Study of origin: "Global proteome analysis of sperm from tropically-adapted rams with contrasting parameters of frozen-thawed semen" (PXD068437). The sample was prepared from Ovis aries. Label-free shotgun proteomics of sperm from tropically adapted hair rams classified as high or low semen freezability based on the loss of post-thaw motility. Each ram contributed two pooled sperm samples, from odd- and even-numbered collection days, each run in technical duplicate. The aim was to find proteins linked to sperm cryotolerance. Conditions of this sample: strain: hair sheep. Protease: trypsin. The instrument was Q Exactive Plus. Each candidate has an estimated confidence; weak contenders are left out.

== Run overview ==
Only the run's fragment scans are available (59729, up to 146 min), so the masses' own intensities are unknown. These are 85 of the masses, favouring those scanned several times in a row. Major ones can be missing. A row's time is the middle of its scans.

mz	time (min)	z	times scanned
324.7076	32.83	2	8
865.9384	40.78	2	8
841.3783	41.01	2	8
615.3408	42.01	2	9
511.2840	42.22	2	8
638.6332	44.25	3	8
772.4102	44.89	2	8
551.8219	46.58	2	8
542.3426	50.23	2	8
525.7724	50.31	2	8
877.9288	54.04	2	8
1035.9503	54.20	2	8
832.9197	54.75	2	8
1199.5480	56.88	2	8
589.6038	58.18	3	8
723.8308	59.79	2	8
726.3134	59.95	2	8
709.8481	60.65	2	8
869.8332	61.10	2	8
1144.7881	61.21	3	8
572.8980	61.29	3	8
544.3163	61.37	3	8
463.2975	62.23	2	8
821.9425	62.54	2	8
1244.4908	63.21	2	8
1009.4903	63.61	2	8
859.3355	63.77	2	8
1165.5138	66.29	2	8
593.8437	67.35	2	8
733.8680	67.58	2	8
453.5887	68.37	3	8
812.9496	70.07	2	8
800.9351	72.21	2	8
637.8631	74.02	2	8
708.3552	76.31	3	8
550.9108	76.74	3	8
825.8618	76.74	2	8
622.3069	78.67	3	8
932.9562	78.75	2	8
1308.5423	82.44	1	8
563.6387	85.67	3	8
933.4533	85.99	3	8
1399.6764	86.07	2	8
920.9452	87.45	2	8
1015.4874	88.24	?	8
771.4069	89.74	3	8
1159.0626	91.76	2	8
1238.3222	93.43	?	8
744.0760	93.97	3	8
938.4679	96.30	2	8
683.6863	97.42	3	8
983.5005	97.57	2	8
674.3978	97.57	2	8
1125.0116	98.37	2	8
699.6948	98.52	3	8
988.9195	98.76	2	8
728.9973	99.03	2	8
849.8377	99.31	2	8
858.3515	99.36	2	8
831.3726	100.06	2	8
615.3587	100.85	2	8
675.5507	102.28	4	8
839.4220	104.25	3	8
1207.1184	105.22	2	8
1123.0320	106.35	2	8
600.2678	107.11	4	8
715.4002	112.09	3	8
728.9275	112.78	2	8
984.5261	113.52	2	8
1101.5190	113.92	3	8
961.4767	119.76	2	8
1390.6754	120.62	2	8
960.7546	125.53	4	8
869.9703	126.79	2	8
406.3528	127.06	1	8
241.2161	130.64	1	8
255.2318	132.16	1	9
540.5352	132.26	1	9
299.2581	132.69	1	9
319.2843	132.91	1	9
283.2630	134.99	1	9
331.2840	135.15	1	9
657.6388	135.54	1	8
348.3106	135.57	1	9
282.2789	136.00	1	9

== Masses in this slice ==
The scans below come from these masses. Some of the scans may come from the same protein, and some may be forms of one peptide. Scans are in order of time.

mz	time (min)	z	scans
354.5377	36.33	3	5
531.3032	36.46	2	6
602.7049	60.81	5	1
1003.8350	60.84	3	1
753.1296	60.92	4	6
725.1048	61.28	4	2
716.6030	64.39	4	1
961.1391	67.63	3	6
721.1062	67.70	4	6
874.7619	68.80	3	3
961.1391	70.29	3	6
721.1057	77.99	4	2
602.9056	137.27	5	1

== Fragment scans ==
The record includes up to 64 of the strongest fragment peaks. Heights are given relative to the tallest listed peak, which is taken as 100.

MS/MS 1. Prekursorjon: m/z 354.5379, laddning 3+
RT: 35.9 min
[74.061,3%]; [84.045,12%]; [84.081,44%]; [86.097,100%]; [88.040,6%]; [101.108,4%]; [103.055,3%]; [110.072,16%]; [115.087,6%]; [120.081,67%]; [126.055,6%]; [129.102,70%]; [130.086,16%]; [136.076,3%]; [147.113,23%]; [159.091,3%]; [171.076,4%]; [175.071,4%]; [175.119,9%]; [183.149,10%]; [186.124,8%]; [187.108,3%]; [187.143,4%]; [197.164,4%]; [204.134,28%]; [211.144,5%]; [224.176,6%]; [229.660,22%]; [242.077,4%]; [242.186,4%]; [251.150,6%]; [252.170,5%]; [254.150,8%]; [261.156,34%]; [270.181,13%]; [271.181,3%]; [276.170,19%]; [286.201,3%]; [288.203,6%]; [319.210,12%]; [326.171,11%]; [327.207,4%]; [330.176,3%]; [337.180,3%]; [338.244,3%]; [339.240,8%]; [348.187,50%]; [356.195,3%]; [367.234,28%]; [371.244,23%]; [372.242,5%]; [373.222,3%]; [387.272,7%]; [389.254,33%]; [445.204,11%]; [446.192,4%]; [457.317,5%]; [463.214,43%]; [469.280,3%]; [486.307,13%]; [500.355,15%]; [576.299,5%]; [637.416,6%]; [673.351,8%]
Sequences that fit:
- FKLPLDSGGK (prob. 0.99)
Protein: Lipocalin/cytosolic fatty-acid binding domain-containing protein (JEQ12_013376, A0A836A858)
Labelled peaks:
[74.061,3%] [y1^2]; [84.045,12%] [?]; [84.081,44%] [immonium K-NH3]; [86.097,100%] [immonium L/I]; [88.040,6%] [immonium D]; [101.108,4%] [immonium K]; [103.055,3%] [?]; [110.072,16%] [?]; [115.087,6%] [?]; [120.081,67%] [immonium F]; [126.055,6%] [?]; [129.102,70%] [y1-H2O]; [130.086,16%] [y1-NH3]; [136.076,3%] [?]; [147.113,23%] [y1]; [159.091,3%] [?]; [171.076,4%] [?]; [175.071,4%] [?]; [175.119,9%] [?]; [183.149,10%] [internal LP-CO]; [186.124,8%] [b3-H2O^2]; [187.108,3%] [y2-NH3]; [187.143,4%] [?]; [197.164,4%] [?]; [204.134,28%] [y2]; [211.144,5%] [internal LP]; [224.176,6%] [?]; [229.660,22%] [?]; [242.077,4%] [?]; [242.186,4%] [internal KL]; [251.150,6%] [?]; [252.170,5%] [?]; [254.150,8%] [?]; [261.156,34%] [y3]; [270.181,13%] [?]; [271.181,3%] [?]; [276.170,19%] [b2]; [286.201,3%] [?]; [288.203,6%] [?]; [319.210,12%] [?]; [326.171,11%] [internal PLD]; [327.207,4%] [?]; [330.176,3%] [y4-H2O]; [337.180,3%] [y7^2]; [338.244,3%] [?]; [339.240,8%] [internal KLP]; [348.187,50%] [y4]; [356.195,3%] [?]; [367.234,28%] [?]; [371.244,23%] [b3-H2O]; [372.242,5%] [?]; [373.222,3%] [?]; [387.272,7%] [?]; [389.254,33%] [b3]; [445.204,11%] [y5-H2O]; [446.192,4%] [y5-NH3]; [457.317,5%] [?]; [463.214,43%] [y5]; [469.280,3%] [b4-NH3]; [486.307,13%] [b4]; [500.355,15%] [?]; [576.299,5%] [y6]; [637.416,6%] [?]; [673.351,8%] [y7]

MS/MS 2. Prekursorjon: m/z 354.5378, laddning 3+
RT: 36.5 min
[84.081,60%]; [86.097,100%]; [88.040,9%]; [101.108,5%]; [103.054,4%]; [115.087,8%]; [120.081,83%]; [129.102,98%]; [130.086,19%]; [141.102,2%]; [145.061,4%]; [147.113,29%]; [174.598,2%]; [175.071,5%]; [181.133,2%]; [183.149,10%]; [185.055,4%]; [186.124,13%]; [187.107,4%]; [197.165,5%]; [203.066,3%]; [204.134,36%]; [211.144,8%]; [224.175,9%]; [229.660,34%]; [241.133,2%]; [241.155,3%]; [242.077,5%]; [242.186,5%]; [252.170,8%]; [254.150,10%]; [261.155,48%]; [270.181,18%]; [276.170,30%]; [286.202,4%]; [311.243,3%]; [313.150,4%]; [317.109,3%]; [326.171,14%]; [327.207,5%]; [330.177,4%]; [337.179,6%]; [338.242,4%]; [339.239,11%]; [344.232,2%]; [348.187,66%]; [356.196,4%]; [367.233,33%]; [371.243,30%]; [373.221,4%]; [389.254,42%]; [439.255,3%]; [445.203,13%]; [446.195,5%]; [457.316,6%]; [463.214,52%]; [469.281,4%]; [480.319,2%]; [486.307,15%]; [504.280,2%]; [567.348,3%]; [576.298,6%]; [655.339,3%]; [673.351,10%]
Same precursor as scan 1. Shared peaks include scan 1's y1, y2, y3, y4, y5, y6, y7 and y7^2.
Sequences that fit:
- FKLPLDSGGK (prob. 0.99)
Protein: Lipocalin/cytosolic fatty-acid binding domain-containing protein (JEQ12_013376, A0A836A858)
Labelled peaks:
[84.081,60%] [immonium K-NH3]; [86.097,100%] [immonium L/I]; [88.040,9%] [immonium D]; [101.108,5%] [immonium K]; [103.054,4%] [?]; [115.087,8%] [?]; [120.081,83%] [immonium F]; [129.102,98%] [y1-H2O]; [130.086,19%] [y1-NH3]; [141.102,2%] [?]; [145.061,4%] [internal SG]; [147.113,29%] [y1]; [174.598,2%] [y4^2]; [175.071,5%] [internal DS-CO]; [181.133,2%] [?]; [183.149,10%] [internal LP-CO]; [185.055,4%] [internal DS-H2O]; [186.124,13%] [b3-H2O^2]; [187.107,4%] [y2-NH3]; [197.165,5%] [?]; [203.066,3%] [internal DS]; [204.134,36%] [y2]; [211.144,8%] [internal LP]; [224.175,9%] [?]; [229.660,34%] [?]; [241.133,2%] [?]; [241.155,3%] [?]; [242.077,5%] [?]; [242.186,5%] [internal KL]; [252.170,8%] [?]; [254.150,10%] [?]; [261.155,48%] [y3]; [270.181,18%] [?]; [276.170,30%] [b2]; [286.202,4%] [?]; [311.243,3%] [?]; [313.150,4%] [?]; [317.109,3%] [internal DSGG]; [326.171,14%] [internal PLD]; [327.207,5%] [?]; [330.177,4%] [y4-H2O]; [337.179,6%] [y7^2]; [338.242,4%] [?]; [339.239,11%] [internal KLP]; [344.232,2%] [?]; [348.187,66%] [y4]; [356.196,4%] [?]; [367.233,33%] [?]; [371.243,30%] [b3-H2O]; [373.221,4%] [?]; [389.254,42%] [b3]; [439.255,3%] [internal LPLD]; [445.203,13%] [y5-H2O]; [446.195,5%] [?]; [457.316,6%] [?]; [463.214,52%] [y5]; [469.281,4%] [b4-NH3]; [480.319,2%] [?]; [486.307,15%] [b4]; [504.280,2%] [?]; [567.348,3%] [?]; [576.298,6%] [y6]; [655.339,3%] [y7-H2O]; [673.351,10%] [y7]

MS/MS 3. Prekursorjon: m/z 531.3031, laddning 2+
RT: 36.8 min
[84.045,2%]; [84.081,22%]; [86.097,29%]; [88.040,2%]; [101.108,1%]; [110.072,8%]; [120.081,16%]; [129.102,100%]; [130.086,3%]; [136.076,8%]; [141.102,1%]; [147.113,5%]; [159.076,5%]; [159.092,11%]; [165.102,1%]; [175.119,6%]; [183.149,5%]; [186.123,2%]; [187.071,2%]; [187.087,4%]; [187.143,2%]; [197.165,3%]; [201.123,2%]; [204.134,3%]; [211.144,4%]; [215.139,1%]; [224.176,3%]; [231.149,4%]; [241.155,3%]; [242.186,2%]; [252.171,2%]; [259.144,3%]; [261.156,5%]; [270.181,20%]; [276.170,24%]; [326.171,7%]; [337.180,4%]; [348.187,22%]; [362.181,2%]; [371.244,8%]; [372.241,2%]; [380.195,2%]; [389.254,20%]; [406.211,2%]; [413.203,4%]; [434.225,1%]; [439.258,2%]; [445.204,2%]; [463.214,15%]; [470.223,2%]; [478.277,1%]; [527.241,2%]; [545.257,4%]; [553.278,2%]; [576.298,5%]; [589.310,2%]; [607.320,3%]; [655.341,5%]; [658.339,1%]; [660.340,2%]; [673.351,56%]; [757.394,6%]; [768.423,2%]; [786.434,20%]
Same neutral mass as scan 2, at another charge and at about the same time. The peaks in common include that scan's y1, y2, y3, y4, y5, y6, y7 and y7^2.
Sequences that fit:
- FKLPLDSGGK (prob. 0.99)
Protein: Lipocalin/cytosolic fatty-acid binding domain-containing protein (JEQ12_013376, A0A836A858)
Labelled peaks:
[84.045,2%] [?]; [84.081,22%] [immonium K-NH3]; [86.097,29%] [immonium L/I]; [88.040,2%] [immonium D]; [101.108,1%] [immonium K]; [110.072,8%] [?]; [120.081,16%] [immonium F]; [129.102,100%] [y1-H2O]; [130.086,3%] [y1-NH3]; [136.076,8%] [?]; [141.102,1%] [?]; [147.113,5%] [y1]; [159.076,5%] [?]; [159.092,11%] [?]; [165.102,1%] [?]; [175.119,6%] [?]; [183.149,5%] [internal LP-CO]; [186.123,2%] [y2-H2O]; [187.071,2%] [?]; [187.087,4%] [?]; [187.143,2%] [?]; [197.165,3%] [?]; [201.123,2%] [?]; [204.134,3%] [y2]; [211.144,4%] [internal LP]; [215.139,1%] [?]; [224.176,3%] [?]; [231.149,4%] [?]; [241.155,3%] [?]; [242.186,2%] [internal KL]; [252.171,2%] [?]; [259.144,3%] [b2-NH3]; [261.156,5%] [y3]; [270.181,20%] [?]; [276.170,24%] [b2]; [326.171,7%] [internal PLD]; [337.180,4%] [y7^2]; [348.187,22%] [y4]; [362.181,2%] [?]; [371.244,8%] [b3-H2O]; [372.241,2%] [?]; [380.195,2%] [?]; [389.254,20%] [b3]; [406.211,2%] [?]; [413.203,4%] [internal PLDS]; [434.225,1%] [?]; [439.258,2%] [internal LPLD]; [445.204,2%] [y5-H2O]; [463.214,15%] [y5]; [470.223,2%] [internal PLDSG]; [478.277,1%] [?]; [527.241,2%] [?]; [545.257,4%] [?]; [553.278,2%] [?]; [576.298,5%] [y6]; [589.310,2%] [?]; [607.320,3%] [?]; [655.341,5%] [y7-H2O]; [658.339,1%] [?]; [660.340,2%] [?]; [673.351,56%] [y7]; [757.394,6%] [?]; [768.423,2%] [y8-H2O]; [786.434,20%] [y8]

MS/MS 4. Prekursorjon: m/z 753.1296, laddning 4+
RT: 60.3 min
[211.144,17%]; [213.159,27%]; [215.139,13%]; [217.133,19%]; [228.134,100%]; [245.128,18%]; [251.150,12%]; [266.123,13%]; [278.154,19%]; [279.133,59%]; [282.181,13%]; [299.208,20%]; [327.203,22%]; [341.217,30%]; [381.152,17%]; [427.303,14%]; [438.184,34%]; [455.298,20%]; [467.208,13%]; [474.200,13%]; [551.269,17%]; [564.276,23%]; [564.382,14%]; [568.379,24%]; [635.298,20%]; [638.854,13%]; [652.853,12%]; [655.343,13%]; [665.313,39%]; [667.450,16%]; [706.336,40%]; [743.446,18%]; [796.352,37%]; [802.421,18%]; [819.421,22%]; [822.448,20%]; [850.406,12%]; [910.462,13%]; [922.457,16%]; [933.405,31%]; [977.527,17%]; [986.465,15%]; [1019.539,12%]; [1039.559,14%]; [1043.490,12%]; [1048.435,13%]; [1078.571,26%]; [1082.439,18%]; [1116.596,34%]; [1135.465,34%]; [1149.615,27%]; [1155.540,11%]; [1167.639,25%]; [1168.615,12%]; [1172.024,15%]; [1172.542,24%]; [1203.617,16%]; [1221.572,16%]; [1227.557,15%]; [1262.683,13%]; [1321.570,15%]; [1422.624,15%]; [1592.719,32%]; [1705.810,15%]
Sequences that fit:
- KVGAVIVEQDGAHLGLTSVSDHMNLC[+57.0215]MK (prob. 0.99)
Protein: Lipocalin/cytosolic fatty-acid binding domain-containing protein (JEQ12_013376, A0A836A858)
Labelled peaks:
[211.144,17%] [b2-NH3]; [213.159,27%] [?]; [215.139,13%] [?]; [217.133,19%] [?]; [228.134,100%] [internal VGA]; [245.128,18%] [?]; [251.150,12%] [?]; [266.123,13%] [internal GAH]; [278.154,19%] [y2]; [279.133,59%] [?]; [282.181,13%] [?]; [299.208,20%] [?]; [327.203,22%] [internal VGAV]; [341.217,30%] [internal GAVI]; [381.152,17%] [internal DGAH]; [427.303,14%] [a5]; [438.184,34%] [y3]; [455.298,20%] [b5]; [467.208,13%] [y7^2]; [474.200,13%] [?]; [551.269,17%] [y4]; [564.276,23%] [?]; [564.382,14%] [?]; [568.379,24%] [b6]; [635.298,20%] [?]; [638.854,13%] [?]; [652.853,12%] [b13^2]; [655.343,13%] [?]; [665.313,39%] [y5]; [667.450,16%] [b7]; [706.336,40%] [?]; [743.446,18%] [?]; [796.352,37%] [y6]; [802.421,18%] [?]; [819.421,22%] [?]; [822.448,20%] [?]; [850.406,12%] [?]; [910.462,13%] [?]; [922.457,16%] [?]; [933.405,31%] [y7]; [977.527,17%] [?]; [986.465,15%] [?]; [1019.539,12%] [?]; [1039.559,14%] [?]; [1043.490,12%] [y19^2]; [1048.435,13%] [y8]; [1078.571,26%] [?]; [1082.439,18%] [?]; [1116.596,34%] [?]; [1135.465,34%] [y9]; [1149.615,27%] [b12-H2O]; [1155.540,11%] [?]; [1167.639,25%] [b12]; [1168.615,12%] [?]; [1172.024,15%] [y21^2]; [1172.542,24%] [?]; [1203.617,16%] [?]; [1221.572,16%] [y22^2]; [1227.557,15%] [?]; [1262.683,13%] [?]; [1321.570,15%] [y11]; [1422.624,15%] [y12]; [1592.719,32%] [y14]; [1705.810,15%] [y15]

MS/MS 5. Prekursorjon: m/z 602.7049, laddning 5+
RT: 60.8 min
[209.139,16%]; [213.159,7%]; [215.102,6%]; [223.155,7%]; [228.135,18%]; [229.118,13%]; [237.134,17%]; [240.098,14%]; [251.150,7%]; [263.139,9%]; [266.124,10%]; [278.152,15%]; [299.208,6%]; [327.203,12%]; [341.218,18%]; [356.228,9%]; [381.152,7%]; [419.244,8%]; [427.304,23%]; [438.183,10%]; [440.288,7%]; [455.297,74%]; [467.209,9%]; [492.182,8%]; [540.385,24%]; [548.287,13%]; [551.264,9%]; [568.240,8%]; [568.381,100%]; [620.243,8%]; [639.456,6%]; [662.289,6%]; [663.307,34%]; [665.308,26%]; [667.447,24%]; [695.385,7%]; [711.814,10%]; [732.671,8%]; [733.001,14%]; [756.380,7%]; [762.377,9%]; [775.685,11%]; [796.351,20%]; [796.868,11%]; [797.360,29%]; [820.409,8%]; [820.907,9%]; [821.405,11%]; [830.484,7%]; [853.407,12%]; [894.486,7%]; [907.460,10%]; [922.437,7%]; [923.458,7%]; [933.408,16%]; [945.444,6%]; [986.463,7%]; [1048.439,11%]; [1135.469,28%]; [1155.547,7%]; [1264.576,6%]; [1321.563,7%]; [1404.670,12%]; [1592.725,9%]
Same neutral mass as scan 4, in a different charge state and at about the same time. The peaks in common include that scan's y5, y6, y7, y7^2, y8, y9, y11 and y14.
Sequences that fit:
- KVGAVIVEQDGAHLGLTSVSDHMNLC[+57.0215]MK (prob. 0.99)
Protein: Lipocalin/cytosolic fatty-acid binding domain-containing protein (JEQ12_013376, A0A836A858)
Labelled peaks:
[209.139,16%] [?]; [213.159,7%] [internal VI]; [215.102,6%] [?]; [223.155,7%] [internal HL-CO]; [228.135,18%] [internal NL]; [229.118,13%] [internal VE]; [237.134,17%] [?]; [240.098,14%] [?]; [251.150,7%] [internal HL]; [263.139,9%] [?]; [266.124,10%] [internal GAH]; [278.152,15%] [y2]; [299.208,6%] [?]; [327.203,12%] [internal VGAV]; [341.218,18%] [internal GAVI]; [356.228,9%] [b4]; [381.152,7%] [internal DGAH]; [419.244,8%] [?]; [427.304,23%] [a5]; [438.183,10%] [y3]; [440.288,7%] [?]; [455.297,74%] [b5]; [467.209,9%] [y7^2]; [492.182,8%] [?]; [540.385,24%] [a6]; [548.287,13%] [?]; [551.264,9%] [y4]; [568.240,8%] [y9^2]; [568.381,100%] [b6]; [620.243,8%] [?]; [639.456,6%] [a7]; [662.289,6%] [?]; [663.307,34%] [?]; [665.308,26%] [y5]; [667.447,24%] [b7]; [695.385,7%] [?]; [711.814,10%] [y12^2]; [732.671,8%] [?]; [733.001,14%] [?]; [756.380,7%] [?]; [762.377,9%] [?]; [775.685,11%] [?]; [796.351,20%] [y6]; [796.868,11%] [y14^2]; [797.360,29%] [?]; [820.409,8%] [b24^3]; [820.907,9%] [?]; [821.405,11%] [?]; [830.484,7%] [?]; [853.407,12%] [y15^2]; [894.486,7%] [?]; [907.460,10%] [?]; [922.437,7%] [?]; [923.458,7%] [?]; [933.408,16%] [y7]; [945.444,6%] [?]; [986.463,7%] [?]; [1048.439,11%] [y8]; [1135.469,28%] [y9]; [1155.547,7%] [?]; [1264.576,6%] [?]; [1321.563,7%] [y11]; [1404.670,12%] [?]; [1592.725,9%] [y14]

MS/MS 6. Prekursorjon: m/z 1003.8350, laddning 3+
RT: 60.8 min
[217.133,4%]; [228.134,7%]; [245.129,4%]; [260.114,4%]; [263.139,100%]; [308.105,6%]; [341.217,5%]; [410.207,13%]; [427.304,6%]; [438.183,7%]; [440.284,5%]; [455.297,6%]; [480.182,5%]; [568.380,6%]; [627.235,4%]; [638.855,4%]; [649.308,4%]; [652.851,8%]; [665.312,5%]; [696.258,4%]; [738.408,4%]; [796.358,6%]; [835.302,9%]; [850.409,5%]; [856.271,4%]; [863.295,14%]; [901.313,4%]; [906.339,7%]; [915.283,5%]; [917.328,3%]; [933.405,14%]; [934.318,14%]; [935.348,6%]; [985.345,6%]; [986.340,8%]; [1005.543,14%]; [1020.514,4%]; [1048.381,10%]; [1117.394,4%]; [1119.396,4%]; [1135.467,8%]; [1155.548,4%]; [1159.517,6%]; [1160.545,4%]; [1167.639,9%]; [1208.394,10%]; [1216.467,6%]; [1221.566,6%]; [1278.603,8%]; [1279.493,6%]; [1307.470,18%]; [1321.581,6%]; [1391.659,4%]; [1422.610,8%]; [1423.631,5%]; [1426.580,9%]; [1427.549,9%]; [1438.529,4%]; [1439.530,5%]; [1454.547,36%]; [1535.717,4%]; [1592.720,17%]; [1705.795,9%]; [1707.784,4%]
Same neutral mass as scan 5, in a different charge state and at about the same time. Recurring here: that scan's b6, y3, y5, y6, y7, y9, y11 and y14.
Sequences that fit:
- KVGAVIVEQDGAHLGLTSVSDHMNLC[+57.0215]MK (prob. 0.99)
Protein: Lipocalin/cytosolic fatty-acid binding domain-containing protein (JEQ12_013376, A0A836A858)
Labelled peaks:
[217.133,4%] [?]; [228.134,7%] [internal VGA]; [245.129,4%] [?]; [260.114,4%] [?]; [263.139,100%] [?]; [308.105,6%] [?]; [341.217,5%] [internal GAVI]; [410.207,13%] [?]; [427.304,6%] [a5]; [438.183,7%] [y3]; [440.284,5%] [?]; [455.297,6%] [b5]; [480.182,5%] [?]; [568.380,6%] [b6]; [627.235,4%] [?]; [638.855,4%] [?]; [649.308,4%] [?]; [652.851,8%] [b13^2]; [665.312,5%] [y5]; [696.258,4%] [?]; [738.408,4%] [?]; [796.358,6%] [y6]; [835.302,9%] [?]; [850.409,5%] [?]; [856.271,4%] [?]; [863.295,14%] [?]; [901.313,4%] [?]; [906.339,7%] [?]; [915.283,5%] [?]; [917.328,3%] [?]; [933.405,14%] [y7]; [934.318,14%] [?]; [935.348,6%] [?]; [985.345,6%] [?]; [986.340,8%] [?]; [1005.543,14%] [?]; [1020.514,4%] [?]; [1048.381,10%] [?]; [1117.394,4%] [?]; [1119.396,4%] [?]; [1135.467,8%] [y9]; [1155.548,4%] [?]; [1159.517,6%] [?]; [1160.545,4%] [?]; [1167.639,9%] [b12]; [1208.394,10%] [?]; [1216.467,6%] [?]; [1221.566,6%] [y22^2]; [1278.603,8%] [?]; [1279.493,6%] [?]; [1307.470,18%] [?]; [1321.581,6%] [y11]; [1391.659,4%] [y26^2]; [1422.610,8%] [y12]; [1423.631,5%] [?]; [1426.580,9%] [?]; [1427.549,9%] [?]; [1438.529,4%] [?]; [1439.530,5%] [?]; [1454.547,36%] [?]; [1535.717,4%] [y13]; [1592.720,17%] [y14]; [1705.795,9%] [y15]; [1707.784,4%] [?]

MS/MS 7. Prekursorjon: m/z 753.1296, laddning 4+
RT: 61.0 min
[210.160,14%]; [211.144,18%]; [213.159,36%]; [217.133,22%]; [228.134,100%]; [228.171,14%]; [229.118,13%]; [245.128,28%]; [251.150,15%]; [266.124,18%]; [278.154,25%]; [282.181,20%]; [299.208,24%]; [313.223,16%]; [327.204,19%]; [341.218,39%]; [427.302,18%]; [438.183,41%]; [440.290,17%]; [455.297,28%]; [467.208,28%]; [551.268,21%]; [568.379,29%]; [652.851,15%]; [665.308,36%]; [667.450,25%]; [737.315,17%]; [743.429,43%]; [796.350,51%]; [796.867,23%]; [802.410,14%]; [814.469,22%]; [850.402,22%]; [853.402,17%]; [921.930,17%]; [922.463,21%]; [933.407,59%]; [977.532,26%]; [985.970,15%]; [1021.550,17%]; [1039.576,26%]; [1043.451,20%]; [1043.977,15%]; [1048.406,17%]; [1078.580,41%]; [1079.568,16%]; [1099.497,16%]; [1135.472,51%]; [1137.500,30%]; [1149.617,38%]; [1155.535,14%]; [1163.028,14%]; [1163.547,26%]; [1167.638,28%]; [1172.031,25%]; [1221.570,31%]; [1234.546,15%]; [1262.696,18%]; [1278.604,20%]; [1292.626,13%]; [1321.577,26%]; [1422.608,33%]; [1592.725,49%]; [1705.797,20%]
Same precursor as scan 4. Recurring here: scan 4's y7^2, y9, y11, y12, y14, y15, y21^2 and y22^2.
Sequences that fit:
- KVGAVIVEQDGAHLGLTSVSDHMNLC[+57.0215]MK (prob. 0.98)
Protein: Lipocalin/cytosolic fatty-acid binding domain-containing protein (JEQ12_013376, A0A836A858)
Labelled peaks:
[210.160,14%] [b2-H2O]; [211.144,18%] [b2-NH3]; [213.159,36%] [internal VI]; [217.133,22%] [?]; [228.134,100%] [internal NL]; [228.171,14%] [b2]; [229.118,13%] [internal VE]; [245.128,28%] [?]; [251.150,15%] [internal HL]; [266.124,18%] [internal GAH]; [278.154,25%] [y2]; [282.181,20%] [?]; [299.208,24%] [?]; [313.223,16%] [?]; [327.204,19%] [internal VGAV]; [341.218,39%] [internal GAVI]; [427.302,18%] [a5]; [438.183,41%] [y3]; [440.290,17%] [?]; [455.297,28%] [b5]; [467.208,28%] [y7^2]; [551.268,21%] [y4]; [568.379,29%] [b6]; [652.851,15%] [b13^2]; [665.308,36%] [y5]; [667.450,25%] [b7]; [737.315,17%] [?]; [743.429,43%] [?]; [796.350,51%] [y6]; [796.867,23%] [y14^2]; [802.410,14%] [?]; [814.469,22%] [?]; [850.402,22%] [?]; [853.402,17%] [y15^2]; [921.930,17%] [y16^2]; [922.463,21%] [?]; [933.407,59%] [y7]; [977.532,26%] [?]; [985.970,15%] [y18^2]; [1021.550,17%] [?]; [1039.576,26%] [b10]; [1043.451,20%] [?]; [1043.977,15%] [?]; [1048.406,17%] [?]; [1078.580,41%] [b11-H2O]; [1079.568,16%] [b11-NH3]; [1099.497,16%] [?]; [1135.472,51%] [y9]; [1137.500,30%] [?]; [1149.617,38%] [b12-H2O]; [1155.535,14%] [?]; [1163.028,14%] [y21-H2O^2]; [1163.547,26%] [?]; [1167.638,28%] [b12]; [1172.031,25%] [y21^2]; [1221.570,31%] [y22^2]; [1234.546,15%] [y10]; [1262.696,18%] [?]; [1278.604,20%] [?]; [1292.626,13%] [?]; [1321.577,26%] [y11]; [1422.608,33%] [y12]; [1592.725,49%] [y14]; [1705.797,20%] [y15]

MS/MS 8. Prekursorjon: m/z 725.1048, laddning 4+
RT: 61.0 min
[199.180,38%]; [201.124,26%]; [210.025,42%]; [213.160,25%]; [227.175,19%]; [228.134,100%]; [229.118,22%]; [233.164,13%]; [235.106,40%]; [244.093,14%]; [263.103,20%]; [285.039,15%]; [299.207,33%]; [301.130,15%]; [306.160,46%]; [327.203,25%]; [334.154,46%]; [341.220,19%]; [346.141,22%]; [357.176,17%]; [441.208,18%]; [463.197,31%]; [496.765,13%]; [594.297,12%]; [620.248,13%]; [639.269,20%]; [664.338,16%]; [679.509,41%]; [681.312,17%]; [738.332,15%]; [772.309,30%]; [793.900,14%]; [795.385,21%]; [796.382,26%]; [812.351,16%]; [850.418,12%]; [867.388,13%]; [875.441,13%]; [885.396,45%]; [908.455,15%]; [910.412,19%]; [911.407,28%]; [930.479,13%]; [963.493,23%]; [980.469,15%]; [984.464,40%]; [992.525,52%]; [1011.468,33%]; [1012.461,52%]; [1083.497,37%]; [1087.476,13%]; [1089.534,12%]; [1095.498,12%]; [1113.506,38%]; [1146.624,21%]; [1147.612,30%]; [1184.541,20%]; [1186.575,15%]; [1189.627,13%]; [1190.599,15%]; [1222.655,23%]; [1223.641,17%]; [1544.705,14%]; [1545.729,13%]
Sequences that fit:
- VGAVIVEQDGAHLGLTSVSDHMNLC[+57.0215]M[+15.9949]K (prob. 0.50)
- VGAVIVEQDGAHLGLTSVSDHM[+15.9949]NLC[+57.0215]MK (prob. 0.10)
The site of the modification is ambiguous.
Protein: Lipocalin/cytosolic fatty-acid binding domain-containing protein (JEQ12_013376, A0A836A858), if the peptide is right
Labelled peaks for the leading candidate:
[199.180,38%] [?]; [201.124,26%] [?]; [210.025,42%] [?]; [213.160,25%] [?]; [227.175,19%] [?]; [228.134,100%] [b3]; [229.118,22%] [?]; [233.164,13%] [?]; [235.106,40%] [?]; [244.093,14%] [?]; [263.103,20%] [?]; [285.039,15%] [?]; [299.207,33%] [a4]; [301.130,15%] [?]; [306.160,46%] [?]; [327.203,25%] [b4]; [334.154,46%] [?]; [341.220,19%] [?]; [346.141,22%] [?]; [357.176,17%] [?]; [441.208,18%] [?]; [463.197,31%] [?]; [496.765,13%] [?]; [594.297,12%] [?]; [620.248,13%] [?]; [639.269,20%] [?]; [664.338,16%] [?]; [679.509,41%] [?]; [681.312,17%] [y5]; [738.332,15%] [?]; [772.309,30%] [?]; [793.900,14%] [?]; [795.385,21%] [?]; [796.382,26%] [?]; [812.351,16%] [y6]; [850.418,12%] [?]; [867.388,13%] [?]; [875.441,13%] [?]; [885.396,45%] [?]; [908.455,15%] [?]; [910.412,19%] [?]; [911.407,28%] [?]; [930.479,13%] [?]; [963.493,23%] [?]; [980.469,15%] [?]; [984.464,40%] [?]; [992.525,52%] [?]; [1011.468,33%] [?]; [1012.461,52%] [?]; [1083.497,37%] [?]; [1087.476,13%] [?]; [1089.534,12%] [?]; [1095.498,12%] [?]; [1113.506,38%] [?]; [1146.624,21%] [?]; [1147.612,30%] [?]; [1184.541,20%] [?]; [1186.575,15%] [?]; [1189.627,13%] [?]; [1190.599,15%] [?]; [1222.655,23%] [?]; [1223.641,17%] [?]; [1544.705,14%] [?]; [1545.729,13%] [?]

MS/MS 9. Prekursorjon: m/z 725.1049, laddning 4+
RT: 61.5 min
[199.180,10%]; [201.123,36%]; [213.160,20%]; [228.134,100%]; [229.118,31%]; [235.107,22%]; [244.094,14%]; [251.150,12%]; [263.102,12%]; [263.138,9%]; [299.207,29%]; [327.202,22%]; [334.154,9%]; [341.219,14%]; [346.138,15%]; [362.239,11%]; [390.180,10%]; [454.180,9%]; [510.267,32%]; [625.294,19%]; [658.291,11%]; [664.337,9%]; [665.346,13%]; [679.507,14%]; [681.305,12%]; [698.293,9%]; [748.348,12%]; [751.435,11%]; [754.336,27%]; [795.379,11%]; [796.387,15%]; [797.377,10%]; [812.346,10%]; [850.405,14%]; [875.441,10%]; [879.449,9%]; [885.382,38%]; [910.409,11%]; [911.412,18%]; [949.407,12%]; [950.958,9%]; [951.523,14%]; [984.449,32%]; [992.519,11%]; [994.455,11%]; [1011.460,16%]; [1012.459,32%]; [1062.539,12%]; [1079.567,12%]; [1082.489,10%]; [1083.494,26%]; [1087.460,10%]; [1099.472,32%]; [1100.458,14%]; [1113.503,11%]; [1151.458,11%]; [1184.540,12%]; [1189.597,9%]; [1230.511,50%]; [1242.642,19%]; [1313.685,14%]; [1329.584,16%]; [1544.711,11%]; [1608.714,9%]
Sequences that fit:
- VGAVIVEQDGAHLGLTSVSDHMNLC[+57.0215]M[+15.9949]K (prob. 0.90)
Protein: Lipocalin/cytosolic fatty-acid binding domain-containing protein (JEQ12_013376, A0A836A858)
Labelled peaks:
[199.180,10%] [?]; [201.123,36%] [?]; [213.160,20%] [?]; [228.134,100%] [b3]; [229.118,31%] [?]; [235.107,22%] [?]; [244.094,14%] [?]; [251.150,12%] [?]; [263.102,12%] [?]; [263.138,9%] [?]; [299.207,29%] [a4]; [327.202,22%] [b4]; [334.154,9%] [?]; [341.219,14%] [?]; [346.138,15%] [?]; [362.239,11%] [?]; [390.180,10%] [y3-CH4SO]; [454.180,9%] [y3]; [510.267,32%] [?]; [625.294,19%] [?]; [658.291,11%] [?]; [664.337,9%] [?]; [665.346,13%] [b14-NH3^2]; [679.507,14%] [?]; [681.305,12%] [y5]; [698.293,9%] [?]; [748.348,12%] [y6-CH4SO]; [751.435,11%] [?]; [754.336,27%] [?]; [795.379,11%] [?]; [796.387,15%] [?]; [797.377,10%] [?]; [812.346,10%] [y6]; [850.405,14%] [?]; [875.441,10%] [?]; [879.449,9%] [?]; [885.382,38%] [?]; [910.409,11%] [?]; [911.412,18%] [?]; [949.407,12%] [y7]; [950.958,9%] [?]; [951.523,14%] [?]; [984.449,32%] [?]; [992.519,11%] [?]; [994.455,11%] [?]; [1011.460,16%] [?]; [1012.459,32%] [?]; [1062.539,12%] [?]; [1079.567,12%] [?]; [1082.489,10%] [?]; [1083.494,26%] [?]; [1087.460,10%] [y9-CH4SO]; [1099.472,32%] [?]; [1100.458,14%] [?]; [1113.503,11%] [?]; [1151.458,11%] [y9]; [1184.540,12%] [?]; [1189.597,9%] [?]; [1230.511,50%] [?]; [1242.642,19%] [?]; [1313.685,14%] [?]; [1329.584,16%] [?]; [1544.711,11%] [y14-CH4SO]; [1608.714,9%] [y14]
Likely interfering peptide: IDSLM[+15.9949]ENDREQSHVMDVMEDSFTR (4+, m/z 725.82): b2 229.118, y4 510.267, y5 625.294, y6 754.336, y7 885.382, y8 984.449, y9 1099.472, y10 1230.511, y11 1329.584

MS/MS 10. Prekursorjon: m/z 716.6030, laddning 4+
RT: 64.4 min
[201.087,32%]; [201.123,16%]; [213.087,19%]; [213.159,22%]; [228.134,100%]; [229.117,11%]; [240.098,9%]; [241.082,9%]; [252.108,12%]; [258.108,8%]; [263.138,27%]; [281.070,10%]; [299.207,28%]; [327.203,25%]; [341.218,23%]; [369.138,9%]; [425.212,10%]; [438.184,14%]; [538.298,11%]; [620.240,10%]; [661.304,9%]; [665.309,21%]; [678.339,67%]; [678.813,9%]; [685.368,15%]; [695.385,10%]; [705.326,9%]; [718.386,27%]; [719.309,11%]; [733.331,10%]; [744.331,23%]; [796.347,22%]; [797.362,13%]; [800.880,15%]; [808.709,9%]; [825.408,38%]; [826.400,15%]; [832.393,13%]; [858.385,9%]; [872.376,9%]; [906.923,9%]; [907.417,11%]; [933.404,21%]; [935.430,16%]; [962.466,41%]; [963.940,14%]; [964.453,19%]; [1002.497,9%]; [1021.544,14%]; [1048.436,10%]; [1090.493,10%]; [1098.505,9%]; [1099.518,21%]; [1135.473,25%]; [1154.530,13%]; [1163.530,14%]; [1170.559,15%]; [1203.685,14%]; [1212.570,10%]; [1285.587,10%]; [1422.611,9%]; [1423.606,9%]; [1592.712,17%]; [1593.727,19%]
Against scan 6, the neutral mass is about 146.10 Da lighter. The peaks in common include scan 6's y3, y5, y6, y7, y9, y12 and y14. Moved by the same mass: that scan's b12 to 1021.544 (b11 here).
Sequences that fit:
- VGAVIVEQD[-18.0106]GAHLGLTSVSDHMNLC[+57.0215]MK (prob. 0.80)
Protein: Lipocalin/cytosolic fatty-acid binding domain-containing protein (JEQ12_013376, A0A836A858), if the peptide is right
Labelled peaks:
[201.087,32%] [?]; [201.123,16%] [?]; [213.087,19%] [?]; [213.159,22%] [?]; [228.134,100%] [b3]; [229.117,11%] [?]; [240.098,9%] [?]; [241.082,9%] [?]; [252.108,12%] [?]; [258.108,8%] [?]; [263.138,27%] [?]; [281.070,10%] [?]; [299.207,28%] [a4]; [327.203,25%] [b4]; [341.218,23%] [internal GAVI]; [369.138,9%] [?]; [425.212,10%] [?]; [438.184,14%] [y3]; [538.298,11%] [?]; [620.240,10%] [?]; [661.304,9%] [?]; [665.309,21%] [y5]; [678.339,67%] [?]; [678.813,9%] [?]; [685.368,15%] [?]; [695.385,10%] [?]; [705.326,9%] [?]; [718.386,27%] [?]; [719.309,11%] [?]; [733.331,10%] [?]; [744.331,23%] [?]; [796.347,22%] [y6]; [797.362,13%] [?]; [800.880,15%] [?]; [808.709,9%] [y22^3]; [825.408,38%] [?]; [826.400,15%] [?]; [832.393,13%] [?]; [858.385,9%] [?]; [872.376,9%] [?]; [906.923,9%] [?]; [907.417,11%] [?]; [933.404,21%] [y7]; [935.430,16%] [?]; [962.466,41%] [?]; [963.940,14%] [?]; [964.453,19%] [?]; [1002.497,9%] [?]; [1021.544,14%] [b11]; [1048.436,10%] [y8]; [1090.493,10%] [?]; [1098.505,9%] [y20^2]; [1099.518,21%] [?]; [1135.473,25%] [y9]; [1154.530,13%] [y21-NH3^2]; [1163.530,14%] [?]; [1170.559,15%] [?]; [1203.685,14%] [?]; [1212.570,10%] [y22^2]; [1285.587,10%] [?]; [1422.611,9%] [y12]; [1423.606,9%] [y12 M+1]; [1592.712,17%] [y14]; [1593.727,19%] [y14 M+1]

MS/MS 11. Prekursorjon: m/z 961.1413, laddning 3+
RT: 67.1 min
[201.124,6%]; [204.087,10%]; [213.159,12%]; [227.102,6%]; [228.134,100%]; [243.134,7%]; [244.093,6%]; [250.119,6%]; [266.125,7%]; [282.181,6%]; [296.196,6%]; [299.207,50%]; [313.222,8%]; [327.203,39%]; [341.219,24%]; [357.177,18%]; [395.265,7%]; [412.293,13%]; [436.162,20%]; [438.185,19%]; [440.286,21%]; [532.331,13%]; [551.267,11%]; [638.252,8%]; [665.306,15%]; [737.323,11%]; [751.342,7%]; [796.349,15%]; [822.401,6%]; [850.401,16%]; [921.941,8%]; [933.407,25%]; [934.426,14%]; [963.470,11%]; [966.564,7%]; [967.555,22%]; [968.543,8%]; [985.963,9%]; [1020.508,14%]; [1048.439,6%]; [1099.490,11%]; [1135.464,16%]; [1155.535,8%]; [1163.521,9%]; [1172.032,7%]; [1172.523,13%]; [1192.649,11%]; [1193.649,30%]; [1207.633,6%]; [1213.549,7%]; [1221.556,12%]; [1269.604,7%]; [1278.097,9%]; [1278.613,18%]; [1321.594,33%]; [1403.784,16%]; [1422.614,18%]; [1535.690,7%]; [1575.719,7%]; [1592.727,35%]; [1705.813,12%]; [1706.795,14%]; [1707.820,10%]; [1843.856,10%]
Relative to scan 9, this peptide measures about 15.99 Da lighter. Recurring here: scan 9's b3 and b4. Shifted by that mass: that scan's y3 to 438.185, y5 to 665.306, y6 to 796.349, y7 to 933.407, y9 to 1135.464.
Sequences that fit:
- VGAVIVEQDGAHLGLTSVSDHMNLC[+57.0215]MK (prob. 0.99)
Protein: Lipocalin/cytosolic fatty-acid binding domain-containing protein (JEQ12_013376, A0A836A858)
Labelled peaks:
[201.124,6%] [?]; [204.087,10%] [?]; [213.159,12%] [internal VI]; [227.102,6%] [?]; [228.134,100%] [b3]; [243.134,7%] [?]; [244.093,6%] [internal QD]; [250.119,6%] [?]; [266.125,7%] [internal GAH]; [282.181,6%] [?]; [296.196,6%] [?]; [299.207,50%] [a4]; [313.222,8%] [?]; [327.203,39%] [b4]; [341.219,24%] [internal GAVI]; [357.177,18%] [internal VEQ]; [395.265,7%] [?]; [412.293,13%] [a5]; [436.162,20%] [?]; [438.185,19%] [y3]; [440.286,21%] [b5]; [532.331,13%] [?]; [551.267,11%] [y4]; [638.252,8%] [?]; [665.306,15%] [y5]; [737.323,11%] [?]; [751.342,7%] [?]; [796.349,15%] [y6]; [822.401,6%] [?]; [850.401,16%] [?]; [921.941,8%] [y16^2]; [933.407,25%] [y7]; [934.426,14%] [?]; [963.470,11%] [?]; [966.564,7%] [?]; [967.555,22%] [?]; [968.543,8%] [?]; [985.963,9%] [y18^2]; [1020.508,14%] [?]; [1048.439,6%] [y8]; [1099.490,11%] [?]; [1135.464,16%] [y9]; [1155.535,8%] [?]; [1163.521,9%] [y21-NH3^2]; [1172.032,7%] [y21^2]; [1172.523,13%] [?]; [1192.649,11%] [?]; [1193.649,30%] [?]; [1207.633,6%] [?]; [1213.549,7%] [?]; [1221.556,12%] [y22^2]; [1269.604,7%] [y23-NH3^2]; [1278.097,9%] [y23^2]; [1278.613,18%] [?]; [1321.594,33%] [y11]; [1403.784,16%] [?]; [1422.614,18%] [y12]; [1535.690,7%] [y13]; [1575.719,7%] [y14-NH3]; [1592.727,35%] [y14]; [1705.813,12%] [y15]; [1706.795,14%] [?]; [1707.820,10%] [?]; [1843.856,10%] [?]

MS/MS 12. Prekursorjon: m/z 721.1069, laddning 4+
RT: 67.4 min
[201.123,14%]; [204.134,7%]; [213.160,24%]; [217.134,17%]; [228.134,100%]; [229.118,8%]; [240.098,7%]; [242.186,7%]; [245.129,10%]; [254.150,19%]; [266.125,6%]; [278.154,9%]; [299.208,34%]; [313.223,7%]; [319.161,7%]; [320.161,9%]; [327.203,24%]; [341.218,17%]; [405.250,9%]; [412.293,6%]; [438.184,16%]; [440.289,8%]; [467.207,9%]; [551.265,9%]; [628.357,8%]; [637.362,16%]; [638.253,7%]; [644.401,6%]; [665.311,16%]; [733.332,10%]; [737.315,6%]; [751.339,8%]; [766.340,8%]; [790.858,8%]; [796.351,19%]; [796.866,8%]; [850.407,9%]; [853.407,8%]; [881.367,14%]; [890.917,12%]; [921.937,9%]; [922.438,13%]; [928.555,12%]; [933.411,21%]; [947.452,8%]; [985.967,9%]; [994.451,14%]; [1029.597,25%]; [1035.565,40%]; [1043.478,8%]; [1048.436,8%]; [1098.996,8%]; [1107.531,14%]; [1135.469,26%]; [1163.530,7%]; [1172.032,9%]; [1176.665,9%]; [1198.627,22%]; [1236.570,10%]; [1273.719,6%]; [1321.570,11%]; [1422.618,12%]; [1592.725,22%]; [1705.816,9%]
The same neutral mass as scan 11, at another charge and at about the same time. Shared peaks include that scan's y9, y11, y12, y14, y15, y16^2, y18^2 and y21^2.
Sequences that fit:
- VGAVIVEQDGAHLGLTSVSDHMNLC[+57.0215]MK (prob. 0.99)
Protein: Lipocalin/cytosolic fatty-acid binding domain-containing protein (JEQ12_013376, A0A836A858)
Labelled peaks:
[201.123,14%] [internal VE-CO]; [204.134,7%] [?]; [213.160,24%] [internal VI]; [217.134,17%] [?]; [228.134,100%] [b3]; [229.118,8%] [internal VE]; [240.098,7%] [?]; [242.186,7%] [?]; [245.129,10%] [?]; [254.150,19%] [?]; [266.125,6%] [internal GAH]; [278.154,9%] [y2]; [299.208,34%] [a4]; [313.223,7%] [?]; [319.161,7%] [?]; [320.161,9%] [?]; [327.203,24%] [b4]; [341.218,17%] [internal GAVI]; [405.250,9%] [?]; [412.293,6%] [a5]; [438.184,16%] [y3]; [440.289,8%] [b5]; [467.207,9%] [y7^2]; [551.265,9%] [y4]; [628.357,8%] [?]; [637.362,16%] [?]; [638.253,7%] [?]; [644.401,6%] [?]; [665.311,16%] [y5]; [733.332,10%] [?]; [737.315,6%] [?]; [751.339,8%] [?]; [766.340,8%] [?]; [790.858,8%] [?]; [796.351,19%] [y6]; [796.866,8%] [y14^2]; [850.407,9%] [?]; [853.407,8%] [y15^2]; [881.367,14%] [?]; [890.917,12%] [?]; [921.937,9%] [y16^2]; [922.438,13%] [y16^2 M+1]; [928.555,12%] [?]; [933.411,21%] [y7]; [947.452,8%] [?]; [985.967,9%] [y18^2]; [994.451,14%] [?]; [1029.597,25%] [?]; [1035.565,40%] [?]; [1043.478,8%] [y19^2]; [1048.436,8%] [y8]; [1098.996,8%] [y20-NH3^2]; [1107.531,14%] [?]; [1135.469,26%] [y9]; [1163.530,7%] [?]; [1172.032,9%] [y21^2]; [1176.665,9%] [?]; [1198.627,22%] [?]; [1236.570,10%] [?]; [1273.719,6%] [?]; [1321.570,11%] [y11]; [1422.618,12%] [y12]; [1592.725,22%] [y14]; [1705.816,9%] [y15]

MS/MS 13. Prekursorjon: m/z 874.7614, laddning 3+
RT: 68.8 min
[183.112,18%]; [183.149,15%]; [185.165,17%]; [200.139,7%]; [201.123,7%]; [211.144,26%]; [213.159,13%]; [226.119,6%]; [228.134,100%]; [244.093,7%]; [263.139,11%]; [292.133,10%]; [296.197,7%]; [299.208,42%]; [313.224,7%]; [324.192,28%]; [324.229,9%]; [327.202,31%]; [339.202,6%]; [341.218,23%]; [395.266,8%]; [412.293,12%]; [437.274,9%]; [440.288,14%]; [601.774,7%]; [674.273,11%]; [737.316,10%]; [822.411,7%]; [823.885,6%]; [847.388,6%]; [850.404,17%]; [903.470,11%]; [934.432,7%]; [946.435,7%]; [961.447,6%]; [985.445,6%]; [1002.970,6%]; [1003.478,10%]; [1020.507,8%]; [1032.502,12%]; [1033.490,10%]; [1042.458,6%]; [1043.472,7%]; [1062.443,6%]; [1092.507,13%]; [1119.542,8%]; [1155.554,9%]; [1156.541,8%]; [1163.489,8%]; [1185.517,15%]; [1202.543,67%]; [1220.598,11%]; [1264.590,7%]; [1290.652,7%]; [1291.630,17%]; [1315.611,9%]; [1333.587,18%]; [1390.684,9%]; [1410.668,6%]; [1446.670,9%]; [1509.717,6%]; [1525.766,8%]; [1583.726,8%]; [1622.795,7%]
Relative to scan 12, this peptide measures about 259.14 Da lighter. The peaks in common include scan 12's b3, b4 and b5. Shifted by that mass: scan 12's y4 to 292.133 (y2 here), y7 to 674.273 (y5 here), y11 to 1062.443 (y9 here), y12 to 1163.489 (y10 here), y14 to 1333.587 (y12 here).
Sequences that fit:
- VGAVIVEQDGAHLGLTSVSDHMNLC[+57.0215] (prob. 0.90)
Protein: Lipocalin/cytosolic fatty-acid binding domain-containing protein (JEQ12_013376, A0A836A858)
Labelled peaks:
[183.112,18%] [?]; [183.149,15%] [?]; [185.165,17%] [?]; [200.139,7%] [a3]; [201.123,7%] [?]; [211.144,26%] [?]; [213.159,13%] [?]; [226.119,6%] [?]; [228.134,100%] [b3]; [244.093,7%] [internal DGA]; [263.139,11%] [?]; [292.133,10%] [y2]; [296.197,7%] [?]; [299.208,42%] [a4]; [313.224,7%] [?]; [324.192,28%] [?]; [324.229,9%] [?]; [327.202,31%] [b4]; [339.202,6%] [?]; [341.218,23%] [internal GAVI]; [395.266,8%] [?]; [412.293,12%] [a5]; [437.274,9%] [?]; [440.288,14%] [b5]; [601.774,7%] [?]; [674.273,11%] [y5]; [737.316,10%] [?]; [822.411,7%] [?]; [823.885,6%] [?]; [847.388,6%] [y16-H2O^2]; [850.404,17%] [?]; [903.470,11%] [?]; [934.432,7%] [?]; [946.435,7%] [?]; [961.447,6%] [?]; [985.445,6%] [?]; [1002.970,6%] [?]; [1003.478,10%] [?]; [1020.507,8%] [?]; [1032.502,12%] [?]; [1033.490,10%] [?]; [1042.458,6%] [y19^2]; [1043.472,7%] [?]; [1062.443,6%] [y9]; [1092.507,13%] [?]; [1119.542,8%] [?]; [1155.554,9%] [?]; [1156.541,8%] [?]; [1163.489,8%] [y10]; [1185.517,15%] [?]; [1202.543,67%] [?]; [1220.598,11%] [?]; [1264.590,7%] [?]; [1290.652,7%] [?]; [1291.630,17%] [?]; [1315.611,9%] [?]; [1333.587,18%] [y12]; [1390.684,9%] [?]; [1410.668,6%] [?]; [1446.670,9%] [y13]; [1509.717,6%] [?]; [1525.766,8%] [?]; [1583.726,8%] [y14]; [1622.795,7%] [?]

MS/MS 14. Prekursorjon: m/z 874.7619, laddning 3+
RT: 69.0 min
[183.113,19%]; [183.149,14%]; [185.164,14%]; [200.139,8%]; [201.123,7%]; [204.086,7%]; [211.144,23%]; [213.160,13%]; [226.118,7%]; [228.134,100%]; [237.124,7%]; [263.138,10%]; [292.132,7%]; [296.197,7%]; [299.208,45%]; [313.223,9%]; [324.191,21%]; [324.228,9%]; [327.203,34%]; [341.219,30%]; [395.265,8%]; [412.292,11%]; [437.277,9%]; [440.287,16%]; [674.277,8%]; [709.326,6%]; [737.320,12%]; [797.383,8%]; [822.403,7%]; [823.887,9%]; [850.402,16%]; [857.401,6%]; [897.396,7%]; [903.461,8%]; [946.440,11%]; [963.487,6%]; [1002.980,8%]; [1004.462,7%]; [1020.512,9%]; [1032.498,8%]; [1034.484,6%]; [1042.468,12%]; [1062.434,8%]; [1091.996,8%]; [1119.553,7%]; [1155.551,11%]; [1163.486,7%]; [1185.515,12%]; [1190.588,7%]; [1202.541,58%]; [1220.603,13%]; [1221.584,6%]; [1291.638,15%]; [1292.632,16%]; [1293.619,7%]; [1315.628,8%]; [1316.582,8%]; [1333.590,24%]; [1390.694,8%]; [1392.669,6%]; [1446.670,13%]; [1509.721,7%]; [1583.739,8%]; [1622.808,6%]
The same precursor as scan 13 and at about the same time. The peaks in common include that scan's y2, y5, y9, y10, y12, y13, y14 and y19^2.
Sequences that fit:
- VGAVIVEQDGAHLGLTSVSDHMNLC[+57.0215] (prob. 0.90)
Protein: Lipocalin/cytosolic fatty-acid binding domain-containing protein (JEQ12_013376, A0A836A858)
Labelled peaks:
[183.113,19%] [?]; [183.149,14%] [?]; [185.164,14%] [?]; [200.139,8%] [a3]; [201.123,7%] [?]; [204.086,7%] [?]; [211.144,23%] [?]; [213.160,13%] [?]; [226.118,7%] [?]; [228.134,100%] [b3]; [237.124,7%] [?]; [263.138,10%] [?]; [292.132,7%] [y2]; [296.197,7%] [?]; [299.208,45%] [a4]; [313.223,9%] [?]; [324.191,21%] [?]; [324.228,9%] [?]; [327.203,34%] [b4]; [341.219,30%] [internal GAVI]; [395.265,8%] [?]; [412.292,11%] [a5]; [437.277,9%] [?]; [440.287,16%] [b5]; [674.277,8%] [y5]; [709.326,6%] [?]; [737.320,12%] [?]; [797.383,8%] [?]; [822.403,7%] [?]; [823.887,9%] [?]; [850.402,16%] [?]; [857.401,6%] [?]; [897.396,7%] [?]; [903.461,8%] [?]; [946.440,11%] [?]; [963.487,6%] [?]; [1002.980,8%] [?]; [1004.462,7%] [?]; [1020.512,9%] [?]; [1032.498,8%] [?]; [1034.484,6%] [?]; [1042.468,12%] [y19^2]; [1062.434,8%] [y9]; [1091.996,8%] [y20^2]; [1119.553,7%] [?]; [1155.551,11%] [?]; [1163.486,7%] [y10]; [1185.515,12%] [?]; [1190.588,7%] [?]; [1202.541,58%] [?]; [1220.603,13%] [?]; [1221.584,6%] [?]; [1291.638,15%] [?]; [1292.632,16%] [?]; [1293.619,7%] [?]; [1315.628,8%] [?]; [1316.582,8%] [?]; [1333.590,24%] [y12]; [1390.694,8%] [?]; [1392.669,6%] [?]; [1446.670,13%] [y13]; [1509.721,7%] [?]; [1583.739,8%] [y14]; [1622.808,6%] [?]

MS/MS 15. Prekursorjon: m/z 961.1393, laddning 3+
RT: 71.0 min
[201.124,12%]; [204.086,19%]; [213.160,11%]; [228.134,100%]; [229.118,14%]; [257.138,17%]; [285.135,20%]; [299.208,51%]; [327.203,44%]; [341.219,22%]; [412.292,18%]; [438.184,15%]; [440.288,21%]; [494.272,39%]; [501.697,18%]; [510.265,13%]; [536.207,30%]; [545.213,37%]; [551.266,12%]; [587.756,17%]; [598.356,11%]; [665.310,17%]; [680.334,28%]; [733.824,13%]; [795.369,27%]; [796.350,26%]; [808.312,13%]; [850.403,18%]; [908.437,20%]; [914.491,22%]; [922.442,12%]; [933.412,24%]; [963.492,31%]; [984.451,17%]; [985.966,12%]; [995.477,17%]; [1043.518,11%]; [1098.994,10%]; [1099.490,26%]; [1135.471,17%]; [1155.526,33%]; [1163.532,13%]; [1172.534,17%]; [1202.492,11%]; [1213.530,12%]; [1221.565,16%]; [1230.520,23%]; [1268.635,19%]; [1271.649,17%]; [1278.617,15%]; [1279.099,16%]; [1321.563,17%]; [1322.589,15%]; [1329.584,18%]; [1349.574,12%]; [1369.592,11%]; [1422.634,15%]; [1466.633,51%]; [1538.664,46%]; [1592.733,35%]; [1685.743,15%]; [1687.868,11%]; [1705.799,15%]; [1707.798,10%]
Same neutral mass as scan 12, in a different charge state, but 4 min later. Recurring here: scan 12's y6, y7, y9, y11, y12, y14, y15 and y18^2.
Sequences that fit:
- VGAVIVEQDGAHLGLTSVSDHMNLC[+57.0215]MK (prob. 0.99)
Protein: Lipocalin/cytosolic fatty-acid binding domain-containing protein (JEQ12_013376, A0A836A858)
Labelled peaks:
[201.124,12%] [?]; [204.086,19%] [?]; [213.160,11%] [?]; [228.134,100%] [b3]; [229.118,14%] [?]; [257.138,17%] [?]; [285.135,20%] [?]; [299.208,51%] [a4]; [327.203,44%] [b4]; [341.219,22%] [internal GAVI]; [412.292,18%] [a5]; [438.184,15%] [y3]; [440.288,21%] [b5]; [494.272,39%] [?]; [501.697,18%] [?]; [510.265,13%] [?]; [536.207,30%] [?]; [545.213,37%] [?]; [551.266,12%] [y4]; [587.756,17%] [?]; [598.356,11%] [?]; [665.310,17%] [y5]; [680.334,28%] [?]; [733.824,13%] [?]; [795.369,27%] [?]; [796.350,26%] [y6]; [808.312,13%] [?]; [850.403,18%] [?]; [908.437,20%] [?]; [914.491,22%] [?]; [922.442,12%] [?]; [933.412,24%] [y7]; [963.492,31%] [?]; [984.451,17%] [?]; [985.966,12%] [y18^2]; [995.477,17%] [?]; [1043.518,11%] [?]; [1098.994,10%] [y20-NH3^2]; [1099.490,26%] [y20-NH3^2 M+1]; [1135.471,17%] [y9]; [1155.526,33%] [?]; [1163.532,13%] [?]; [1172.534,17%] [?]; [1202.492,11%] [?]; [1213.530,12%] [?]; [1221.565,16%] [y22^2]; [1230.520,23%] [?]; [1268.635,19%] [?]; [1271.649,17%] [?]; [1278.617,15%] [?]; [1279.099,16%] [?]; [1321.563,17%] [y11]; [1322.589,15%] [?]; [1329.584,18%] [?]; [1349.574,12%] [?]; [1369.592,11%] [?]; [1422.634,15%] [y12]; [1466.633,51%] [?]; [1538.664,46%] [?]; [1592.733,35%] [y14]; [1685.743,15%] [?]; [1687.868,11%] [?]; [1705.799,15%] [y15]; [1707.798,10%] [?]

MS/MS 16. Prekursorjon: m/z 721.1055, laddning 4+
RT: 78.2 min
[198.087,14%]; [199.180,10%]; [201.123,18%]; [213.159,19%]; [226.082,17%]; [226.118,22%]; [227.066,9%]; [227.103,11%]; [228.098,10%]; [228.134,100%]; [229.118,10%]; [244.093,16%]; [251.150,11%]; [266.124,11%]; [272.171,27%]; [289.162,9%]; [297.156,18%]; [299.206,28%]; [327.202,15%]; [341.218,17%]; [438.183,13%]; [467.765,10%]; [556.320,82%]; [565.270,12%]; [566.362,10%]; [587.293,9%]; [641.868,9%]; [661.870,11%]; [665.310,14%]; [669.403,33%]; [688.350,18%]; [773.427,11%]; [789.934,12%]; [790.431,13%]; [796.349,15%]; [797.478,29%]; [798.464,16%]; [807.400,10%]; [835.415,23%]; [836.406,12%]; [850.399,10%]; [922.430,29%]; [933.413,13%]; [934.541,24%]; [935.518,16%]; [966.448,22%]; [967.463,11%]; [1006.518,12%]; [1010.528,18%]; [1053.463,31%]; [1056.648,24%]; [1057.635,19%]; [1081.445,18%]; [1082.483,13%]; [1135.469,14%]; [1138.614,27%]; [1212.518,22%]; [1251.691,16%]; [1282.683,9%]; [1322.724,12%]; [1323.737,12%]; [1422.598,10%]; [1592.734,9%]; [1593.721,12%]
The same neutral mass as scan 15, in a different charge state, but 7 min later. The peaks in common include that scan's b3, b4, y3, y5, y6, y7, y9 and y14.
Sequences that fit:
- VGAVIVEQDGAHLGLTSVSDHMNLC[+57.0215]MK (prob. 0.90)
Protein: Lipocalin/cytosolic fatty-acid binding domain-containing protein (JEQ12_013376, A0A836A858)
Labelled peaks:
[198.087,14%] [?]; [199.180,10%] [?]; [201.123,18%] [?]; [213.159,19%] [?]; [226.082,17%] [?]; [226.118,22%] [?]; [227.066,9%] [?]; [227.103,11%] [?]; [228.098,10%] [?]; [228.134,100%] [b3]; [229.118,10%] [?]; [244.093,16%] [?]; [251.150,11%] [?]; [266.124,11%] [?]; [272.171,27%] [?]; [289.162,9%] [?]; [297.156,18%] [?]; [299.206,28%] [a4]; [327.202,15%] [b4]; [341.218,17%] [?]; [438.183,13%] [y3]; [467.765,10%] [?]; [556.320,82%] [?]; [565.270,12%] [?]; [566.362,10%] [?]; [587.293,9%] [?]; [641.868,9%] [?]; [661.870,11%] [?]; [665.310,14%] [y5]; [669.403,33%] [?]; [688.350,18%] [?]; [773.427,11%] [?]; [789.934,12%] [?]; [790.431,13%] [?]; [796.349,15%] [y6]; [797.478,29%] [?]; [798.464,16%] [?]; [807.400,10%] [?]; [835.415,23%] [?]; [836.406,12%] [?]; [850.399,10%] [?]; [922.430,29%] [?]; [933.413,13%] [y7]; [934.541,24%] [?]; [935.518,16%] [?]; [966.448,22%] [?]; [967.463,11%] [?]; [1006.518,12%] [?]; [1010.528,18%] [?]; [1053.463,31%] [?]; [1056.648,24%] [?]; [1057.635,19%] [?]; [1081.445,18%] [?]; [1082.483,13%] [?]; [1135.469,14%] [y9]; [1138.614,27%] [?]; [1212.518,22%] [?]; [1251.691,16%] [?]; [1282.683,9%] [?]; [1322.724,12%] [?]; [1323.737,12%] [?]; [1422.598,10%] [?]; [1592.734,9%] [y14]; [1593.721,12%] [?]

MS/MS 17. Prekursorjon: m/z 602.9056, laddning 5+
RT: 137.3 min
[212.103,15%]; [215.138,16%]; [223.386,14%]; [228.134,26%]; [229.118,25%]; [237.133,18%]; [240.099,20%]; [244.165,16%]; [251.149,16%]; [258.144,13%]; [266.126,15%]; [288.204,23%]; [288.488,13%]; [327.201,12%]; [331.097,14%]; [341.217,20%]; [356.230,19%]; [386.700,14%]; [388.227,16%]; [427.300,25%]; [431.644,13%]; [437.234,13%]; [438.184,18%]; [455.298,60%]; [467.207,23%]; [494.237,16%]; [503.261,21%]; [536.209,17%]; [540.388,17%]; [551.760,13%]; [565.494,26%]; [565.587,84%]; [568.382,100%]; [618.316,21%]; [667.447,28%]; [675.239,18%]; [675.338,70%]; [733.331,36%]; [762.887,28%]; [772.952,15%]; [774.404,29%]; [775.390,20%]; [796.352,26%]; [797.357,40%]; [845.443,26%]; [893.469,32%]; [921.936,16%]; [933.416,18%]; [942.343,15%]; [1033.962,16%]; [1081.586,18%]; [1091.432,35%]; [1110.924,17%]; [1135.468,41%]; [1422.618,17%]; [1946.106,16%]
Sequences that fit:
- KVGAVIVEQDGAHLGLTSVSDHMNLC[+57.0215]MK at M+1 (prob. 0.90)
Protein: Lipocalin/cytosolic fatty-acid binding domain-containing protein (JEQ12_013376, A0A836A858)
Labelled peaks:
[212.103,15%] [?]; [215.138,16%] [?]; [223.386,14%] [?]; [228.134,26%] [internal VGA]; [229.118,25%] [?]; [237.133,18%] [?]; [240.099,20%] [?]; [244.165,16%] [?]; [251.149,16%] [?]; [258.144,13%] [?]; [266.126,15%] [internal GAH]; [288.204,23%] [?]; [288.488,13%] [?]; [327.201,12%] [internal VGAV]; [331.097,14%] [?]; [341.217,20%] [internal GAVI]; [356.230,19%] [b4]; [386.700,14%] [?]; [388.227,16%] [?]; [427.300,25%] [a5]; [431.644,13%] [?]; [437.234,13%] [?]; [438.184,18%] [y3]; [455.298,60%] [b5]; [467.207,23%] [y7^2]; [494.237,16%] [?]; [503.261,21%] [?]; [536.209,17%] [?]; [540.388,17%] [a6]; [551.760,13%] [?]; [565.494,26%] [?]; [565.587,84%] [?]; [568.382,100%] [b6]; [618.316,21%] [?]; [667.447,28%] [b7]; [675.239,18%] [?]; [675.338,70%] [?]; [733.331,36%] [?]; [762.887,28%] [?]; [772.952,15%] [?]; [774.404,29%] [?]; [775.390,20%] [?]; [796.352,26%] [y6]; [797.357,40%] [y6 M+1]; [845.443,26%] [?]; [893.469,32%] [?]; [921.936,16%] [y16^2]; [933.416,18%] [y7]; [942.343,15%] [?]; [1033.962,16%] [?]; [1081.586,18%] [?]; [1091.432,35%] [?]; [1110.924,17%] [?]; [1135.468,41%] [y9]; [1422.618,17%] [y12]; [1946.106,16%] [?]

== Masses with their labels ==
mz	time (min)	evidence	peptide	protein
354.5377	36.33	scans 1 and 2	FKLPLDSGGK	Lipocalin/cytosolic fatty-acid binding domain-containing protein (A0A836A858)
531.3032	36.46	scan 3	FKLPLDSGGK	Lipocalin/cytosolic fatty-acid binding domain-containing protein (A0A836A858)
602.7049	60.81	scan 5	KVGAVIVEQDGAHLGLTSVSDHMNLC[+57.0215]MK	Lipocalin/cytosolic fatty-acid binding domain-containing protein (A0A836A858)
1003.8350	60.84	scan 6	KVGAVIVEQDGAHLGLTSVSDHMNLC[+57.0215]MK	Lipocalin/cytosolic fatty-acid binding domain-containing protein (A0A836A858)
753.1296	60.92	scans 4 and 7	KVGAVIVEQDGAHLGLTSVSDHMNLC[+57.0215]MK	Lipocalin/cytosolic fatty-acid binding domain-containing protein (A0A836A858)
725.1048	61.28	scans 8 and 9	VGAVIVEQDGAHLGLTSVSDHMNLC[+57.0215]M[+15.9949]K	Lipocalin/cytosolic fatty-acid binding domain-containing protein (A0A836A858)
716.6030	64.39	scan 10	VGAVIVEQD[-18.0106]GAHLGLTSVSDHMNLC[+57.0215]MK (uncertain)	Lipocalin/cytosolic fatty-acid binding domain-containing protein (A0A836A858), if the peptide is right
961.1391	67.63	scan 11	VGAVIVEQDGAHLGLTSVSDHMNLC[+57.0215]MK	Lipocalin/cytosolic fatty-acid binding domain-containing protein (A0A836A858)
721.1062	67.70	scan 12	VGAVIVEQDGAHLGLTSVSDHMNLC[+57.0215]MK	Lipocalin/cytosolic fatty-acid binding domain-containing protein (A0A836A858)
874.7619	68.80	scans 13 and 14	VGAVIVEQDGAHLGLTSVSDHMNLC[+57.0215]	Lipocalin/cytosolic fatty-acid binding domain-containing protein (A0A836A858)
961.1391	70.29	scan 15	VGAVIVEQDGAHLGLTSVSDHMNLC[+57.0215]MK	Lipocalin/cytosolic fatty-acid binding domain-containing protein (A0A836A858)
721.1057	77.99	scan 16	VGAVIVEQDGAHLGLTSVSDHMNLC[+57.0215]MK	Lipocalin/cytosolic fatty-acid binding domain-containing protein (A0A836A858)
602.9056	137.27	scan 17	KVGAVIVEQDGAHLGLTSVSDHMNLC[+57.0215]MK at M+1	Lipocalin/cytosolic fatty-acid binding domain-containing protein (A0A836A858)

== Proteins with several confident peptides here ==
- Scans 1, 2, 3, 4, 5, 6, 7, 9, 11, 12, 13, 14, 15, 16 and 17: 4 peptides of Lipocalin/cytosolic fatty-acid binding domain-containing protein (JEQ12_013376, A0A836A858). These scans cover residues 166-193 and 207-216 of its 290 residues. Scans 8 and 10 may belong here too.